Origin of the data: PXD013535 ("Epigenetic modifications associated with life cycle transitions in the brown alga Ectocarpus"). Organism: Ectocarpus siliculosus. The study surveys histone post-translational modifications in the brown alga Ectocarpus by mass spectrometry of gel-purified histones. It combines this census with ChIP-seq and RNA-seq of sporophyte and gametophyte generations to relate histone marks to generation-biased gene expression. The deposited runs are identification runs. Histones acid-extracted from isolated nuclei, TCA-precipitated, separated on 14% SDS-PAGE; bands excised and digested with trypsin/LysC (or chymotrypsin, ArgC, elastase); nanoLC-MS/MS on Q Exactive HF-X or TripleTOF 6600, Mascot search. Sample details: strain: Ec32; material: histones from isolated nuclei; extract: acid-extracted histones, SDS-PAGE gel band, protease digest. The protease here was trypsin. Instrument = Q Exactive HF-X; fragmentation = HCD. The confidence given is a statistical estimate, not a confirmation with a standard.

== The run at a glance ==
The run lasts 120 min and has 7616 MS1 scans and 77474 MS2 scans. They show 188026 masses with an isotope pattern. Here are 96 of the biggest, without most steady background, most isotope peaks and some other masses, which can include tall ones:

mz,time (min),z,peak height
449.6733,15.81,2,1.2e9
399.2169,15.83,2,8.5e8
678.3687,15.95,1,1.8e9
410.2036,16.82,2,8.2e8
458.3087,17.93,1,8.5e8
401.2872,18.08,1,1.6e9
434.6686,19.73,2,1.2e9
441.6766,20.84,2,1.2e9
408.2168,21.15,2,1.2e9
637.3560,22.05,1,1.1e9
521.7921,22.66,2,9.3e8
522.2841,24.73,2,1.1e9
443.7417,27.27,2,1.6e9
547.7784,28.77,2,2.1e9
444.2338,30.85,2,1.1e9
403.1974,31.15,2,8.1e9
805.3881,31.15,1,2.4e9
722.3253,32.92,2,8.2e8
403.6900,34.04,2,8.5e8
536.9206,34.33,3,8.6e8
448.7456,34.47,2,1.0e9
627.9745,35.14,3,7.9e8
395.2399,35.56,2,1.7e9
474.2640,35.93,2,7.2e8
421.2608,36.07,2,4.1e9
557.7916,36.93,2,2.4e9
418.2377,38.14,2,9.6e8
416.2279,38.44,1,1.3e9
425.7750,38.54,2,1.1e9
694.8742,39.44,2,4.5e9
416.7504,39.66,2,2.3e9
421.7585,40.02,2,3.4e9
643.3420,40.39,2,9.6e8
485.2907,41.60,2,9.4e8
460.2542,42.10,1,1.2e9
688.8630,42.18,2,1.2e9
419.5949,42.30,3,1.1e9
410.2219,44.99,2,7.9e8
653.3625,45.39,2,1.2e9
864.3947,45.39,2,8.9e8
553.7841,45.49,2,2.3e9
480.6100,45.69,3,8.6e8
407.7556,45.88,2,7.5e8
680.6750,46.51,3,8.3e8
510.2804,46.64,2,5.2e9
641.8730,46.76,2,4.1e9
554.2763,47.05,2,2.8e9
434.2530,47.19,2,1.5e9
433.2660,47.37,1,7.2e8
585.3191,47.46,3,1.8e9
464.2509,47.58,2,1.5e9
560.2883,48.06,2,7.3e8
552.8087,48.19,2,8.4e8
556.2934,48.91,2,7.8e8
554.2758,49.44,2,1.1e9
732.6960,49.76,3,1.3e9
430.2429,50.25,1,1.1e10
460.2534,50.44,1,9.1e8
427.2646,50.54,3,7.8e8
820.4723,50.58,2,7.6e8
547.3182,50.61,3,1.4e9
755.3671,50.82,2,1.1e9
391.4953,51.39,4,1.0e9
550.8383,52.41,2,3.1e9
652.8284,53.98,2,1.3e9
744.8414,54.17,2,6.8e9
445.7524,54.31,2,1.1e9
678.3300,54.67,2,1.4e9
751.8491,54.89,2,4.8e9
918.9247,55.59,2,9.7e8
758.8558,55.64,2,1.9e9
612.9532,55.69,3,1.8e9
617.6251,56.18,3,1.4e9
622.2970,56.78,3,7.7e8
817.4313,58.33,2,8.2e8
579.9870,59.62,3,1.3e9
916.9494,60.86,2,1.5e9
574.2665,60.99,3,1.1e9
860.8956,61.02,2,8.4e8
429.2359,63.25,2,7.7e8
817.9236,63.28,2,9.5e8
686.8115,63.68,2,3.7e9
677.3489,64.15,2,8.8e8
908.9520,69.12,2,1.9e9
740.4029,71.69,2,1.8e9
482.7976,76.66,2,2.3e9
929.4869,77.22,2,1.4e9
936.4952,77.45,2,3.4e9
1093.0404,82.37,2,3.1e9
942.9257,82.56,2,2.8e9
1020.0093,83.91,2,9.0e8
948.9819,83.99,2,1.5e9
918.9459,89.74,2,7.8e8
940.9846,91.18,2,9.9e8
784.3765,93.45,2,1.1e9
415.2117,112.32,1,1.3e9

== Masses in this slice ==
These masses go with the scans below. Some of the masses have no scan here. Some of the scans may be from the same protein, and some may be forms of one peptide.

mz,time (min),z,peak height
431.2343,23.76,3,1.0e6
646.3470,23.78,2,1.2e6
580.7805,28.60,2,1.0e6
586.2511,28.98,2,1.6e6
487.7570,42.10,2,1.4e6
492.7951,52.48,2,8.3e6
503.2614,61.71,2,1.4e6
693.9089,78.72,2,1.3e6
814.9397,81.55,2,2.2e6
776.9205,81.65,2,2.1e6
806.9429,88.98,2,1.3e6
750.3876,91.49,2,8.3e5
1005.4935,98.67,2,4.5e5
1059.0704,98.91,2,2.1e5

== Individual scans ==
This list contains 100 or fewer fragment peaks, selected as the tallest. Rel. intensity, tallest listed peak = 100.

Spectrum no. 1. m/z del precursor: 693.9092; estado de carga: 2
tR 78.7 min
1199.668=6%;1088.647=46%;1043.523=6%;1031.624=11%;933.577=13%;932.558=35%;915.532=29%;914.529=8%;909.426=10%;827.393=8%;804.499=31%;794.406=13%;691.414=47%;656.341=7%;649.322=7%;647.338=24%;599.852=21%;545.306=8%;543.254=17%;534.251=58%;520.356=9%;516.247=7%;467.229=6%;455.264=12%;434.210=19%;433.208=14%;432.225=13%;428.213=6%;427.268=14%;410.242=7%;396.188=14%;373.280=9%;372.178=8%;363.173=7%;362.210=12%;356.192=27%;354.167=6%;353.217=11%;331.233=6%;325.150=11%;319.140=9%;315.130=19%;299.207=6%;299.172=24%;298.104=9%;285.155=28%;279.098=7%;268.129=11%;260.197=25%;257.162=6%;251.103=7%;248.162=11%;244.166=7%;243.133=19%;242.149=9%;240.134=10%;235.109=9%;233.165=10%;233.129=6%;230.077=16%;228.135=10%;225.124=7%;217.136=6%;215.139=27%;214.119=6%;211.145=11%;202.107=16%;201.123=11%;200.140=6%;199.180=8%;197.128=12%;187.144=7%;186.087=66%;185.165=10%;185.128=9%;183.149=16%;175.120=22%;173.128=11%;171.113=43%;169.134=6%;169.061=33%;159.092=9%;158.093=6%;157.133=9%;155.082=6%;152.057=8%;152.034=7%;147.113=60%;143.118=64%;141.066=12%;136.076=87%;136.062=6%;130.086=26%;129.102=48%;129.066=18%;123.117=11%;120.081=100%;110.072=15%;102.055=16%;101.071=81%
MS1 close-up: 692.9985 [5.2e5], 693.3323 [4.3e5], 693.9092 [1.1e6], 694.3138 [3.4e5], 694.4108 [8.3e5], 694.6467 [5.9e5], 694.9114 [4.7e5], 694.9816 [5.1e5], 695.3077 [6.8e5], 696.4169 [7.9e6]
Likeliest peptide: GLQGVQLGNFLIK, almost certain
From: Malonyl-CoA decarboxylase (Esi_0311_0006, D7FWQ7)
Fragment matches: {"Imm-F": 120.08, "Imm-Q": 101.07, "a2": 143.12, "y1": 147.11, "y1-18": 129.10, "y6": 691.41, "y10": 1088.65, "b2": 171.11, "y8": 932.56, "y7": 804.50, "y8-17": 915.53, "int. QGV": 285.16, "b4": 356.19, "y1-17": 130.09, "y2": 260.20, "b3": 299.17, "a5": 427.27, "int. LGNF": 432.23, "b5": 455.26, "y9": 1031.62, "y3": 373.28, "int. GNF": 319.14, "y11-17": 1199.67}

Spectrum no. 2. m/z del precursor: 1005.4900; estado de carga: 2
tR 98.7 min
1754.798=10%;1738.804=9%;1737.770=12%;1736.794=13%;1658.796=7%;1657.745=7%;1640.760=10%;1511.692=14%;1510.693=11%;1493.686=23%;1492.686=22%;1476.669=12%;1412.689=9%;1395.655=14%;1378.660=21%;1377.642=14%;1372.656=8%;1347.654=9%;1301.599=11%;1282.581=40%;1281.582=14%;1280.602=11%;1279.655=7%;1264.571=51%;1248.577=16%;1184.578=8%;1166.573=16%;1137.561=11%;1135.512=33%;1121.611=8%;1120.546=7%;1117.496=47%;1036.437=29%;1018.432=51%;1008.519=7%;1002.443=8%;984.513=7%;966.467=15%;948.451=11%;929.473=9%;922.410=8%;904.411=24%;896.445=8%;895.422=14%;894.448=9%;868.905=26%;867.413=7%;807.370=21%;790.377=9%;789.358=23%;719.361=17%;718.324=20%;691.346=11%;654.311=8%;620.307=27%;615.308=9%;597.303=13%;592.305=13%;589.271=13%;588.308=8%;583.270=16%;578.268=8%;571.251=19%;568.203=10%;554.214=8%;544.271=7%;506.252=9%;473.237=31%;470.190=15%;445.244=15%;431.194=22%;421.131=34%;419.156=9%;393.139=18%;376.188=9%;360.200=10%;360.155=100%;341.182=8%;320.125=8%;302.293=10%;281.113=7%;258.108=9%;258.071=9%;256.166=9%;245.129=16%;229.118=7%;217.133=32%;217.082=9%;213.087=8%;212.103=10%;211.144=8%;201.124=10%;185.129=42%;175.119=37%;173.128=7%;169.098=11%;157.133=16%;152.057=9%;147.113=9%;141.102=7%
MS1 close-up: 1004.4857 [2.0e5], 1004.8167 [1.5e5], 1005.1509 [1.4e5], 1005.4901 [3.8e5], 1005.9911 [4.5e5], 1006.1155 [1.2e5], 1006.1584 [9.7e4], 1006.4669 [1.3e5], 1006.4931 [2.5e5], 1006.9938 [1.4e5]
Likeliest peptide: no peptide assigned

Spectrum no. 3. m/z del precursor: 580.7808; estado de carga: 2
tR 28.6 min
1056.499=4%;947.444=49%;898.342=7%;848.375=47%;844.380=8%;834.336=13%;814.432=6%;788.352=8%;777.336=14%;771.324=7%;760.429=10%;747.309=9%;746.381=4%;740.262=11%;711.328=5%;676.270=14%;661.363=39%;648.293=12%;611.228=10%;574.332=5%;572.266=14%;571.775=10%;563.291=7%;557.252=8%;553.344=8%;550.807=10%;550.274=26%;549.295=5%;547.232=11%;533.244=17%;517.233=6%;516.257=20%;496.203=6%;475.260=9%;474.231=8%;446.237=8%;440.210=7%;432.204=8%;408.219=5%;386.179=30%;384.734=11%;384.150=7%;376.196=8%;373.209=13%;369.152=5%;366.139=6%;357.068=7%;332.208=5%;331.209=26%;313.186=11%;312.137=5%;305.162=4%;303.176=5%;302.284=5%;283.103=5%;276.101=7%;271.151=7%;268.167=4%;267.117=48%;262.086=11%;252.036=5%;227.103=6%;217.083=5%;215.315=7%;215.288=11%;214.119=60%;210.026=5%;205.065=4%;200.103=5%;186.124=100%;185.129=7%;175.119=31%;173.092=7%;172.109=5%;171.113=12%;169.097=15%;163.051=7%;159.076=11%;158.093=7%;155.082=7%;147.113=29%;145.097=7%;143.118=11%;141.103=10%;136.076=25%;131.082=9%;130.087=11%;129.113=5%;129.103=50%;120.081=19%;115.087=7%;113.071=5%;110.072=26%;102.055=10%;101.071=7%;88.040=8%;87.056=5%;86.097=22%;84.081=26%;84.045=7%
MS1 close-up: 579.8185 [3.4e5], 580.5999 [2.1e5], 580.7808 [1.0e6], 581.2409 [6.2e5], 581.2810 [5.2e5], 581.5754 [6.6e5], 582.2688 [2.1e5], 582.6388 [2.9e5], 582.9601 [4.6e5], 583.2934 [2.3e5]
Likeliest peptide: NVVAESDDGVR, almost certain
From: Malonyl-CoA decarboxylase (Esi_0311_0006, D7FWQ7)
Fragment matches: {"a2": 186.12, "b2": 214.12, "y9": 947.44, "y8": 848.38, "y1": 175.12, "y3": 331.21, "precursor-17^2": 572.27, "y7": 777.34, "y6": 648.29, "b3": 313.19, "precursor-18^2": 571.78, "Imm-E": 102.06, "y9^2": 474.23, "y4": 446.24, "Imm-D": 88.04, "y1-17": 158.09, "Imm-E-18": 84.05, "Imm-R": 129.11, "a1": 87.06}
Probably mixed in: EGNTVSVTAAGR/2 at m/z 581.30, with y3 303.18, y5 475.26, y6 574.33, y7 661.36, y8 760.43

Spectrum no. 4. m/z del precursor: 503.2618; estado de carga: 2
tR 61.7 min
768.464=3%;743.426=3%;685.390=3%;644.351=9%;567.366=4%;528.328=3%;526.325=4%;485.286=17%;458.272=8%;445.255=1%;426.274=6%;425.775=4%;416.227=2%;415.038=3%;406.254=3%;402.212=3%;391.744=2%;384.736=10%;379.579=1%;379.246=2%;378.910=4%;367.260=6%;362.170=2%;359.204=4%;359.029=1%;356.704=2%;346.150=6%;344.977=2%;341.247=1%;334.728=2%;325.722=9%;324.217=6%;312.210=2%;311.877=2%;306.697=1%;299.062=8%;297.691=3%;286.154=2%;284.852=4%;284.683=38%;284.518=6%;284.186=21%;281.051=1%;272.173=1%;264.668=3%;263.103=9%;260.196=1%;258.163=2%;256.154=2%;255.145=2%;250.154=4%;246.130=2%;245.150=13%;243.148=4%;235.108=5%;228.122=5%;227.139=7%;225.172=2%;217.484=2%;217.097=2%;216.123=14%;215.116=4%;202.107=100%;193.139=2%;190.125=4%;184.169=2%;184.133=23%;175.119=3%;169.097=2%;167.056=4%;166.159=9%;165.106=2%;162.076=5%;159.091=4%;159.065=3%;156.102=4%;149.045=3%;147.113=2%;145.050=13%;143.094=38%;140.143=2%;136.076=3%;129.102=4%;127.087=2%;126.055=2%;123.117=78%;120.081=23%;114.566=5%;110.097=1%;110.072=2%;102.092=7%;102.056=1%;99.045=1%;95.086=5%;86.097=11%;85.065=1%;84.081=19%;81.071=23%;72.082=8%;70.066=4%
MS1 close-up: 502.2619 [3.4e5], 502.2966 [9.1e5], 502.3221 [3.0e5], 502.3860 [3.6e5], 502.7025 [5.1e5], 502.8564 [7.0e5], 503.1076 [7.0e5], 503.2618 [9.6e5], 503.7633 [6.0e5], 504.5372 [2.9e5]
Likeliest peptide: FDVWVSPR, highly likely
From: ubiquitinyl hydrolase 1 (Esi_0100_0083, D8LCC5)
Fragment matches: {"Imm-F": 120.08, "y5": 644.35, "b2": 263.10, "Imm-V": 72.08, "y4": 458.27, "a2": 235.11, "Imm-P": 70.07, "y3": 359.20, "Imm-W": 159.09, "y1": 175.12, "y6": 743.43, "b3": 362.17, "y2-17": 255.15, "y2": 272.17}

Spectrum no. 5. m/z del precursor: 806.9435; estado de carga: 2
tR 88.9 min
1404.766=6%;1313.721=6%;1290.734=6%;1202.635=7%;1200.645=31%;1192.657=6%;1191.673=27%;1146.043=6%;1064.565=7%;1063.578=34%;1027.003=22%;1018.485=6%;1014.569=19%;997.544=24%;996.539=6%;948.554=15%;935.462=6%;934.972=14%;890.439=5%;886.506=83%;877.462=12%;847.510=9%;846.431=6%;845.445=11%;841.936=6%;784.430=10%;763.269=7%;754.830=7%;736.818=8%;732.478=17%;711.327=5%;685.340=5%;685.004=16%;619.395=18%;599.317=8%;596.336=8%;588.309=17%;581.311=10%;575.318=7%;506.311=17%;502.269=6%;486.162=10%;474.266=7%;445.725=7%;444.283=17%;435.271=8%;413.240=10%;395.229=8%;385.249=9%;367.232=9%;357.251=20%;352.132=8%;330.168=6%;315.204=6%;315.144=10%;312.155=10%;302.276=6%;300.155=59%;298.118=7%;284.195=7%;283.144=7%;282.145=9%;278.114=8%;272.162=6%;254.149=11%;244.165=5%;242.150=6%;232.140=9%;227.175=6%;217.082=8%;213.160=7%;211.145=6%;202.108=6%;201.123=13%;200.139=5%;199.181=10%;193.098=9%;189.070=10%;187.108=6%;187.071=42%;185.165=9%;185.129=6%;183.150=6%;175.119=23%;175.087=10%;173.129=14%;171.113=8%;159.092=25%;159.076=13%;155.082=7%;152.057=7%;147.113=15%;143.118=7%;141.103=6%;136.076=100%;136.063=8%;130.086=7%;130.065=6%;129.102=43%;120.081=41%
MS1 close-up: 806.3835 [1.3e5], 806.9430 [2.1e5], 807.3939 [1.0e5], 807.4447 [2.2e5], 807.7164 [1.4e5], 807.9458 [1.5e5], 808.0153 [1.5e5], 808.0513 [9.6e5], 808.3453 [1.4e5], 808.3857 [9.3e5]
Likeliest peptide: EGLLWQPTLMSPLK, almost certain
From: Sulfotransferase (Esi_0080_0095, D7G7C8)
Fragment matches: {"y8": 886.51, "b3": 300.16, "y1-18": 129.10, "b2": 187.07, "y10": 1200.65, "Imm-W": 159.09, "y9-17": 997.54, "y3": 357.25, "y9": 1014.57, "y4": 444.28, "y1": 147.11, "a2": 159.08, "b4": 413.24, "b5-18": 581.31, "b3-18": 282.15, "y7^2": 395.23, "b5": 599.32, "y5": 575.32, "y1-17": 130.09, "int. GLL": 284.20, "y11": 1313.72, "a3": 272.16, "y9-18": 996.54}

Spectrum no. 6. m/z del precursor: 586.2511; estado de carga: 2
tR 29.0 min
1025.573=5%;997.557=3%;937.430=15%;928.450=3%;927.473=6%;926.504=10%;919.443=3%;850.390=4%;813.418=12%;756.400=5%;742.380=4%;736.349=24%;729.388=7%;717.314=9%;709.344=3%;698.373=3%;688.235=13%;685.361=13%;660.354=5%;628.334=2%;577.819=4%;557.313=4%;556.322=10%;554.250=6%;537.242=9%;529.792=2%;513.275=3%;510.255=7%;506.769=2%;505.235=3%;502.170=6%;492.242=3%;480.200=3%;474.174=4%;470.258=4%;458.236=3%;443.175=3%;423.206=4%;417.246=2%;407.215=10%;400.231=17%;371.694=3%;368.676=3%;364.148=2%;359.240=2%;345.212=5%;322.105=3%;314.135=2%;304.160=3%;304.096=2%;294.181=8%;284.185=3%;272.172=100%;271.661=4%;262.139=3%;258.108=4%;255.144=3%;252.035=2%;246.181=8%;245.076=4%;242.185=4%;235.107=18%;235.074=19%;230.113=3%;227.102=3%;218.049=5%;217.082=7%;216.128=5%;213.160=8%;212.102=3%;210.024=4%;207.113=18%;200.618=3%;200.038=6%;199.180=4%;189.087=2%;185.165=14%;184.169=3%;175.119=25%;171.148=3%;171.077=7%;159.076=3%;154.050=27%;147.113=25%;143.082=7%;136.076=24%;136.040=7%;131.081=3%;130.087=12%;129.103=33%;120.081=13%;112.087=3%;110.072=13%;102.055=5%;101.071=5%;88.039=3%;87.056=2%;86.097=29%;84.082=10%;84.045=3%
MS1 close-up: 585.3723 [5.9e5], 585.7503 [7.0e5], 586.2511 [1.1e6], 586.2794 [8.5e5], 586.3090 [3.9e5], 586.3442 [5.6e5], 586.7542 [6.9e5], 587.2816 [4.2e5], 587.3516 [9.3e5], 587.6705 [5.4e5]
Likeliest peptide: SM[Oxidation]SNPESEFK, almost certain
From: Sulfotransferase (Esi_0080_0095, D7G7C8)
Fragment matches: {"y1-18": 129.10, "y1": 147.11, "y6": 736.35, "b2": 235.07, "y8": 937.43, "Imm-F": 120.08, "y1-17": 130.09, "Imm-K-17": 84.08, "y2": 294.18, "y4": 510.26, "b2-64": 171.08, "precursor-64^2": 554.25, "Imm-E": 102.06, "b3-64": 258.11, "y7": 850.39, "Imm-E-18": 84.05, "b3": 322.11, "y6^2": 368.68, "y4-18": 492.24, "b3-18": 304.10, "Imm-N": 87.06}

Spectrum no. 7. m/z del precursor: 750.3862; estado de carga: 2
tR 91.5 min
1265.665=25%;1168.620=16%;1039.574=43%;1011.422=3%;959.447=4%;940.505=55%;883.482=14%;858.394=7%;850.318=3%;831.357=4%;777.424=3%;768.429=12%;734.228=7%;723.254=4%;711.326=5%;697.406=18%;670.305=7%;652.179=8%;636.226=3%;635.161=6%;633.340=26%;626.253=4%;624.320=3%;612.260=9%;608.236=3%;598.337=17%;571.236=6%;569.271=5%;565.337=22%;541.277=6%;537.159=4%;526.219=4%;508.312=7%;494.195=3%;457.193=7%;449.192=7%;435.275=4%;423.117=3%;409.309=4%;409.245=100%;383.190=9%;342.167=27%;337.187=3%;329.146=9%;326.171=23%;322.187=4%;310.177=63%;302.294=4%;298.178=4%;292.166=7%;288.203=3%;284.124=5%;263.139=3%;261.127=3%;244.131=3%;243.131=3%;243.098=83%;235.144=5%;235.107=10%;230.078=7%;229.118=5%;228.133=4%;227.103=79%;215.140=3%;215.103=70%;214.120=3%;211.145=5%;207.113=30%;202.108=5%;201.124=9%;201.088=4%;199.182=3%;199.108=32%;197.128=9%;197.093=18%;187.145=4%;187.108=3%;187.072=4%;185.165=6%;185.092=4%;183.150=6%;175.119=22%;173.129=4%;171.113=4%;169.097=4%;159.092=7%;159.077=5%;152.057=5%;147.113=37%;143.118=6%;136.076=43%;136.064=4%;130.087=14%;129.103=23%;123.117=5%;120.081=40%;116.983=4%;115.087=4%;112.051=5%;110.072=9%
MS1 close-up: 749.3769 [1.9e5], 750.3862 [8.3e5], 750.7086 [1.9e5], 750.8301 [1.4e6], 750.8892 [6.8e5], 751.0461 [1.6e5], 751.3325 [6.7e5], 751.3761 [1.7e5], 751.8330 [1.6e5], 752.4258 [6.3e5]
Likeliest peptide: AYPEVGWVYLFR, almost certain
From: Sulfotransferase (Esi_0080_0095, D7G7C8)
Fragment matches: {"y7": 940.51, "y8": 1039.57, "Imm-Y": 136.08, "Imm-F": 120.08, "a2": 207.11, "y10^2": 633.34, "y10": 1265.67, "int. PEV": 326.17, "y1": 175.12, "y5": 697.41, "y4": 598.34, "y9": 1168.62, "y6": 883.48, "b2": 235.11, "int. PEVG": 383.19, "Imm-W": 159.09, "int. PEVGW": 569.27, "y2": 322.19, "y3": 435.28}

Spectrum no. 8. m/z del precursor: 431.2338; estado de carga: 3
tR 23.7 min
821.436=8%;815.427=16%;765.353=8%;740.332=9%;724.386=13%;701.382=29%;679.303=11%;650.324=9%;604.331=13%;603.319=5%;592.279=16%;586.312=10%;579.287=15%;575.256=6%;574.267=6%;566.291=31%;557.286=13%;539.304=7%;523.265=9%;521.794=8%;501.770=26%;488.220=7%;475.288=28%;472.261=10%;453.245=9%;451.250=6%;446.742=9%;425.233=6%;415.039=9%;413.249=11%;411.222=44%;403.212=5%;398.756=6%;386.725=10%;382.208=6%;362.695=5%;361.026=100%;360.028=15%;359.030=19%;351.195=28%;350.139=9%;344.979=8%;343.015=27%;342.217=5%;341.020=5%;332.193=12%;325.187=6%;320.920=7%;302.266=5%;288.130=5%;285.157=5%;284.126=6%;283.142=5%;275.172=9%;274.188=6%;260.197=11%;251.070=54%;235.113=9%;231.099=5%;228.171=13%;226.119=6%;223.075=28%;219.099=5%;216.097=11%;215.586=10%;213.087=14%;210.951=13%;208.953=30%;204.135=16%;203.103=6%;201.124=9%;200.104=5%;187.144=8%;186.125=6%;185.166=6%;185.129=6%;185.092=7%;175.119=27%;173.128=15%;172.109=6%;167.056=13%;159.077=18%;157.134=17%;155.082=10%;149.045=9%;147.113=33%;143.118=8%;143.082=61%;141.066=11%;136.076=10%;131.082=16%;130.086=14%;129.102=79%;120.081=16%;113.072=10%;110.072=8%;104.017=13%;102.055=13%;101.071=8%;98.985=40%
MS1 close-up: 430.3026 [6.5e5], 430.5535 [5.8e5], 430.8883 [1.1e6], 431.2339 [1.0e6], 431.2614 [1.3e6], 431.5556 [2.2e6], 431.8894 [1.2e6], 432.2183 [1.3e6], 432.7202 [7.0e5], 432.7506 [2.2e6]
Likeliest peptide: QASLAPGQQHVR, highly likely
From: ubiquitinyl hydrolase 1 (Esi_0100_0083, D8LCC5)
Fragment matches: {"y7^2": 411.22, "y1": 175.12, "y6": 724.39, "y8^2": 446.74, "b5-18": 453.25, "a1": 101.07, "y7": 821.44, "Imm-H": 110.07, "y4": 539.30, "precursor-18^3": 425.23, "y2": 274.19, "b4-18": 382.21, "a2": 172.11, "y6^2": 362.70, "b2": 200.10}

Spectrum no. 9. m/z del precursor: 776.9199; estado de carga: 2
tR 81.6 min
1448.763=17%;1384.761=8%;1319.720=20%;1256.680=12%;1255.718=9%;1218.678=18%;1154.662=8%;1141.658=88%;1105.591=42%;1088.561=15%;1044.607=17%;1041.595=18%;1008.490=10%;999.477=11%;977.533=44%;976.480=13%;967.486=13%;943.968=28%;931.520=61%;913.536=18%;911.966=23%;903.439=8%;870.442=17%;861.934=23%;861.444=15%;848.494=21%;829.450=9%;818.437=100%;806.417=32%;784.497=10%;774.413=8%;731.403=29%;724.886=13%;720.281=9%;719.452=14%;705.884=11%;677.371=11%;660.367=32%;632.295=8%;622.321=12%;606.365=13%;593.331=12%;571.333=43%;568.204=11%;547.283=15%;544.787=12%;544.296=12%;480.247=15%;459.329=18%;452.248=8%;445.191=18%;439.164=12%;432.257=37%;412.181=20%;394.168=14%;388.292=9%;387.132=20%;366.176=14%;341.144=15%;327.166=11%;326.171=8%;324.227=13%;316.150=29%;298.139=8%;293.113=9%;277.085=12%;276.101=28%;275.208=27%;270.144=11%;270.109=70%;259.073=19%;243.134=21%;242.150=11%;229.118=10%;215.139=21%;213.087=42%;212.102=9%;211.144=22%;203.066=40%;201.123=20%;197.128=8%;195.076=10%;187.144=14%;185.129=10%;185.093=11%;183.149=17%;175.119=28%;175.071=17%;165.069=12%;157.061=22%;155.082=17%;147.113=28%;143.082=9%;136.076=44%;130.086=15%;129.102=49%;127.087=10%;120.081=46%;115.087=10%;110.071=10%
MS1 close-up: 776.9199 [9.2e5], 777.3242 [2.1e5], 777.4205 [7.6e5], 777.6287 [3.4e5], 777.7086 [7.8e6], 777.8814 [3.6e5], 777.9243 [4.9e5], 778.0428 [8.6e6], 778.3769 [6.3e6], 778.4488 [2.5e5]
Likeliest peptide: AAGPDPLLSALDGSIR, almost certain
From: Malonyl-CoA decarboxylase (Esi_0311_0006, D7FWQ7)
Fragment matches: {"y8": 818.44, "y11": 1141.66, "int. GPD": 270.11, "y9": 931.52, "y11^2": 571.33, "y4": 432.26, "y6": 660.37, "y7": 731.40, "y1": 175.12, "b5": 412.18, "y10": 1044.61, "int. AGPD": 341.14, "y5": 547.28, "b5-18": 394.17, "int. PLL": 324.23, "y12": 1256.68, "b7": 622.32, "y13^2": 677.37, "y14^2": 705.88, "a2": 115.09, "b2": 143.08, "int. DPL": 326.17}
Probably mixed in: SDLEM[Oxidation]QYETLQEELM[Oxidation]ALKK/3 at m/z 777.71, with y1 147.11, b2 203.07, y2 275.21, b3 316.15, y3 388.29, b4 445.19, y4 459.33, y5 606.37, y6 719.45, y7 848.49, y8 977.53, y9 1105.59, y10 1218.68, y11 1319.72, y12 1448.76

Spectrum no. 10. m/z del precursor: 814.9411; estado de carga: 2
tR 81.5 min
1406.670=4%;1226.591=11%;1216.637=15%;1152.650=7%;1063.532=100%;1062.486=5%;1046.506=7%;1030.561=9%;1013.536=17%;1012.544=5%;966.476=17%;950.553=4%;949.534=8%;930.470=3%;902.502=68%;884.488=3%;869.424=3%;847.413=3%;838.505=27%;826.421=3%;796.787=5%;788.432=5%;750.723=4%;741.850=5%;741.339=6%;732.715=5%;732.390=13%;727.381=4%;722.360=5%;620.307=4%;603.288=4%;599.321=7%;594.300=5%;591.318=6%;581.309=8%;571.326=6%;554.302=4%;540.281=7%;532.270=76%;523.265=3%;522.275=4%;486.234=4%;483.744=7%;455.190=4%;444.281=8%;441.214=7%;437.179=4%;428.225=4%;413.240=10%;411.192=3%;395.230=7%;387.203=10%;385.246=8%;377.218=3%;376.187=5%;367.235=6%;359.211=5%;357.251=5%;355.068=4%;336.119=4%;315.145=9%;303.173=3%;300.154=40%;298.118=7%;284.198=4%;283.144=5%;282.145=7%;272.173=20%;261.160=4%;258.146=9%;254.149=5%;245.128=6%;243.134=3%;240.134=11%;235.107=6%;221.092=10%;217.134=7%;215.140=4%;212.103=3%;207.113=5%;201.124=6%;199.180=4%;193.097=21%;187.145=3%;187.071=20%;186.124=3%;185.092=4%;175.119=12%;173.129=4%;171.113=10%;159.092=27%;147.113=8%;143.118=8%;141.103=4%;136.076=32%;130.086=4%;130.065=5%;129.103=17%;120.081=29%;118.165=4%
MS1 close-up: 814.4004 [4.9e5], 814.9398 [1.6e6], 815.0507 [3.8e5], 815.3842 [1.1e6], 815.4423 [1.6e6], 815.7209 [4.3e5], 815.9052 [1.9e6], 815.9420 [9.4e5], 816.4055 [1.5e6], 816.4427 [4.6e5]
Compared with scan 5, the neutral mass is about 16.00 Da heavier. Shared peaks include scan 5's b2, b3, b4, b5, y1, y3 and y4. Shifted by that mass: scan 5's y5 to 591.32, y8 to 902.50, y9 to 1030.56, y10 to 1216.64.
Likeliest peptide: EGLLWQPTLM[Oxidation]SPLK, almost certain
From: Sulfotransferase (Esi_0080_0095, D7G7C8)
Fragment matches: {"y8": 902.50, "b3": 300.15, "y8-64": 838.51, "Imm-W": 159.09, "b2": 187.07, "y1-18": 129.10, "y9-17": 1013.54, "y10": 1216.64, "b4": 413.24, "y9": 1030.56, "y1": 147.11, "b5-18": 581.31, "y4": 444.28, "a4": 385.25, "b3-18": 282.15, "b4-18": 395.23, "y10-64": 1152.65, "b5": 599.32, "a5": 571.33, "y5": 591.32, "y3": 357.25, "y9-18": 1012.54, "b6": 727.38, "y1-17": 130.09, "int. GLL": 284.20, "y8-18": 884.49}
Probably mixed in: GLSFYPPFQSFNAR/2 at m/z 815.91, with b2 171.11, y1 175.12, b3 258.15, y5 594.30, y6 722.36, y7 869.42, y8 966.48, y9 1063.53, y10 1226.59

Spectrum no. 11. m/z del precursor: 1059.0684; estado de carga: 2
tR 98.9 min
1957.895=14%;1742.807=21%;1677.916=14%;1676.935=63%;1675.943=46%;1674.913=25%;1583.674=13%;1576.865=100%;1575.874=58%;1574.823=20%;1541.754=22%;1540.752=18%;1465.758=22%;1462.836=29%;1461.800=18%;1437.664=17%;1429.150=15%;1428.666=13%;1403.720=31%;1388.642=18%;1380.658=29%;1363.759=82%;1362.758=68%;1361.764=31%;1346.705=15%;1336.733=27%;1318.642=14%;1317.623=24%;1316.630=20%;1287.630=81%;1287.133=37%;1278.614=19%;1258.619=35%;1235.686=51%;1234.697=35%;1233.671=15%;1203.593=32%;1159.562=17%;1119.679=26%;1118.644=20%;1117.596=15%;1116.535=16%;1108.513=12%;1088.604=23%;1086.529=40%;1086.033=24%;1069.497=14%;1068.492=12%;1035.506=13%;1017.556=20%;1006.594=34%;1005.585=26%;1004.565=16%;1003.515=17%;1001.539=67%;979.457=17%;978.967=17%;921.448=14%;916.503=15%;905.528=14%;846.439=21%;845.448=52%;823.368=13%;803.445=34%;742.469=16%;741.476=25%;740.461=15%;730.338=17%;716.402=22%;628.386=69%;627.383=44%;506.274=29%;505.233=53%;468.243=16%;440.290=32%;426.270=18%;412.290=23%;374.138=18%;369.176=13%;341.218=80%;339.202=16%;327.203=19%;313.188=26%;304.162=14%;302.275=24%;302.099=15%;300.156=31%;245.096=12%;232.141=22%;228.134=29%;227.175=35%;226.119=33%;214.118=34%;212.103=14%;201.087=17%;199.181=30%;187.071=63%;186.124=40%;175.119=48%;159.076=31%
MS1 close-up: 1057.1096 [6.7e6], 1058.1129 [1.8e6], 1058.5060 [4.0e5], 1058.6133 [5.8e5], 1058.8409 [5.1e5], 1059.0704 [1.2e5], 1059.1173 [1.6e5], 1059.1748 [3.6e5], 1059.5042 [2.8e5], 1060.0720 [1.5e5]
Likeliest peptide: AELPQLETFATLSPIPSFR, highly likely
From: Malonyl-CoA decarboxylase (Esi_0311_0006, D7FWQ7)
Fragment matches: {"y15-17^2": 845.45, "y11": 1235.69, "y1": 175.12, "y7": 803.45, "y4": 506.27, "y12": 1336.73, "y10": 1088.60, "y6": 716.40, "y13": 1465.76, "y9": 1017.56, "b2": 201.09}
Probably mixed in: DALNGEGPTFTIDVSDHSLSDGVGSLNLEGR/3 at m/z 1058.17, with b2 187.07, y2 232.14, b3 300.16, y10 1001.54, y12 1203.59, y14 1403.72

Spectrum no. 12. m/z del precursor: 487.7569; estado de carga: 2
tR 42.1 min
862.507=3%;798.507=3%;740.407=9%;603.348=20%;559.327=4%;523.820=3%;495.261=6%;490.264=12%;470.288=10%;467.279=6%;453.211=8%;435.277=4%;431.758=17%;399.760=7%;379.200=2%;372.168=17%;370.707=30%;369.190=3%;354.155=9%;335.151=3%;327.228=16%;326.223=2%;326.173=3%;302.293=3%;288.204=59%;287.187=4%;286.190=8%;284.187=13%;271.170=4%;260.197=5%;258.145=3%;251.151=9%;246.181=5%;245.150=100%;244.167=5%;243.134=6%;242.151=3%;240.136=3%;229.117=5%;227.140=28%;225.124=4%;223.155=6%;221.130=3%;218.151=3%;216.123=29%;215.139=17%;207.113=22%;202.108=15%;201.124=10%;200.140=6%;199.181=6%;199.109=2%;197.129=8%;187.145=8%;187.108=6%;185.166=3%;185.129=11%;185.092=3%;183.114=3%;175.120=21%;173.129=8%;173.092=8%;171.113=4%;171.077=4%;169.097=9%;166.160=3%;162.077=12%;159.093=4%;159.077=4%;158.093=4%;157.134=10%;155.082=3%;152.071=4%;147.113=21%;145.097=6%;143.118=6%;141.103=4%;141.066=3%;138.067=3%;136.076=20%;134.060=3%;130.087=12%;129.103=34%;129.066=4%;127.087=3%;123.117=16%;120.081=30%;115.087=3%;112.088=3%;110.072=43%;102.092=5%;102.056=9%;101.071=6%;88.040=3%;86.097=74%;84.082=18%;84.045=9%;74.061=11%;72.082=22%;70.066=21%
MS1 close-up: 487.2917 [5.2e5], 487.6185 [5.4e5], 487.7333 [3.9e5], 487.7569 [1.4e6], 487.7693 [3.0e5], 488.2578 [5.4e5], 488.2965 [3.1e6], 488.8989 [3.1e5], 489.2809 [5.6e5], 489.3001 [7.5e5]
Likeliest peptide: SFHLSDLR, almost certain
From: Sulfotransferase (Esi_0080_0095, D7G7C8)
Fragment matches: {"Imm-L/I": 86.10, "y2": 288.20, "Imm-H": 110.07, "Imm-F": 120.08, "y6^2": 370.71, "a2": 207.11, "y1": 175.12, "y5": 603.35, "b3": 372.17, "y4": 490.26, "y6": 740.41, "b3-18": 354.16, "int. HLSD": 453.21, "y1-17": 158.09, "b6-18^2": 335.15, "Imm-D": 88.04, "Imm-R-17": 112.09}

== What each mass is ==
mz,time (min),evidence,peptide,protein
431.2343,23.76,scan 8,QASLAPGQQHVR,ubiquitinyl hydrolase 1 (D8LCC5)
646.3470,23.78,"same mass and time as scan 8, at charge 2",QASLAPGQQHVR,ubiquitinyl hydrolase 1 (D8LCC5)
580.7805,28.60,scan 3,NVVAESDDGVR,Malonyl-CoA decarboxylase (D7FWQ7)
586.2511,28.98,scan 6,SM[Oxidation]SNPESEFK,Sulfotransferase (D7G7C8)
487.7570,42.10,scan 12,SFHLSDLR,Sulfotransferase (D7G7C8)
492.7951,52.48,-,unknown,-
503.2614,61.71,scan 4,FDVWVSPR,ubiquitinyl hydrolase 1 (D8LCC5)
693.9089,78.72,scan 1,GLQGVQLGNFLIK,Malonyl-CoA decarboxylase (D7FWQ7)
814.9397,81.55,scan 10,EGLLWQPTLM[Oxidation]SPLK,Sulfotransferase (D7G7C8)
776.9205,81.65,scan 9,AAGPDPLLSALDGSIR,Malonyl-CoA decarboxylase (D7FWQ7)
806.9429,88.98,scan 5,EGLLWQPTLMSPLK,Sulfotransferase (D7G7C8)
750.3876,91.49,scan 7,AYPEVGWVYLFR,Sulfotransferase (D7G7C8)
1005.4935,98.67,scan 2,unknown,-
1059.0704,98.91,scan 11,AELPQLETFATLSPIPSFR,Malonyl-CoA decarboxylase (D7FWQ7)

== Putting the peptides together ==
- Scans 1, 3, 9 and 11: 4 peptides of Malonyl-CoA decarboxylase (Esi_0311_0006, D7FWQ7). These scans cover residues 205-215, 242-257, 377-389 and 397-415 of its 624 residues.
- Scans 4 and 8: 2 peptides of ubiquitinyl hydrolase 1 (Esi_0100_0083, D8LCC5). These scans cover residues 276-283 and 307-318 of its 801 residues.
- Scans 5, 6, 7, 10 and 12: 4 peptides of Sulfotransferase (Esi_0080_0095, D7G7C8). These scans cover residues 24-37, 90-97, 196-207 and 467-476 of its 521 residues.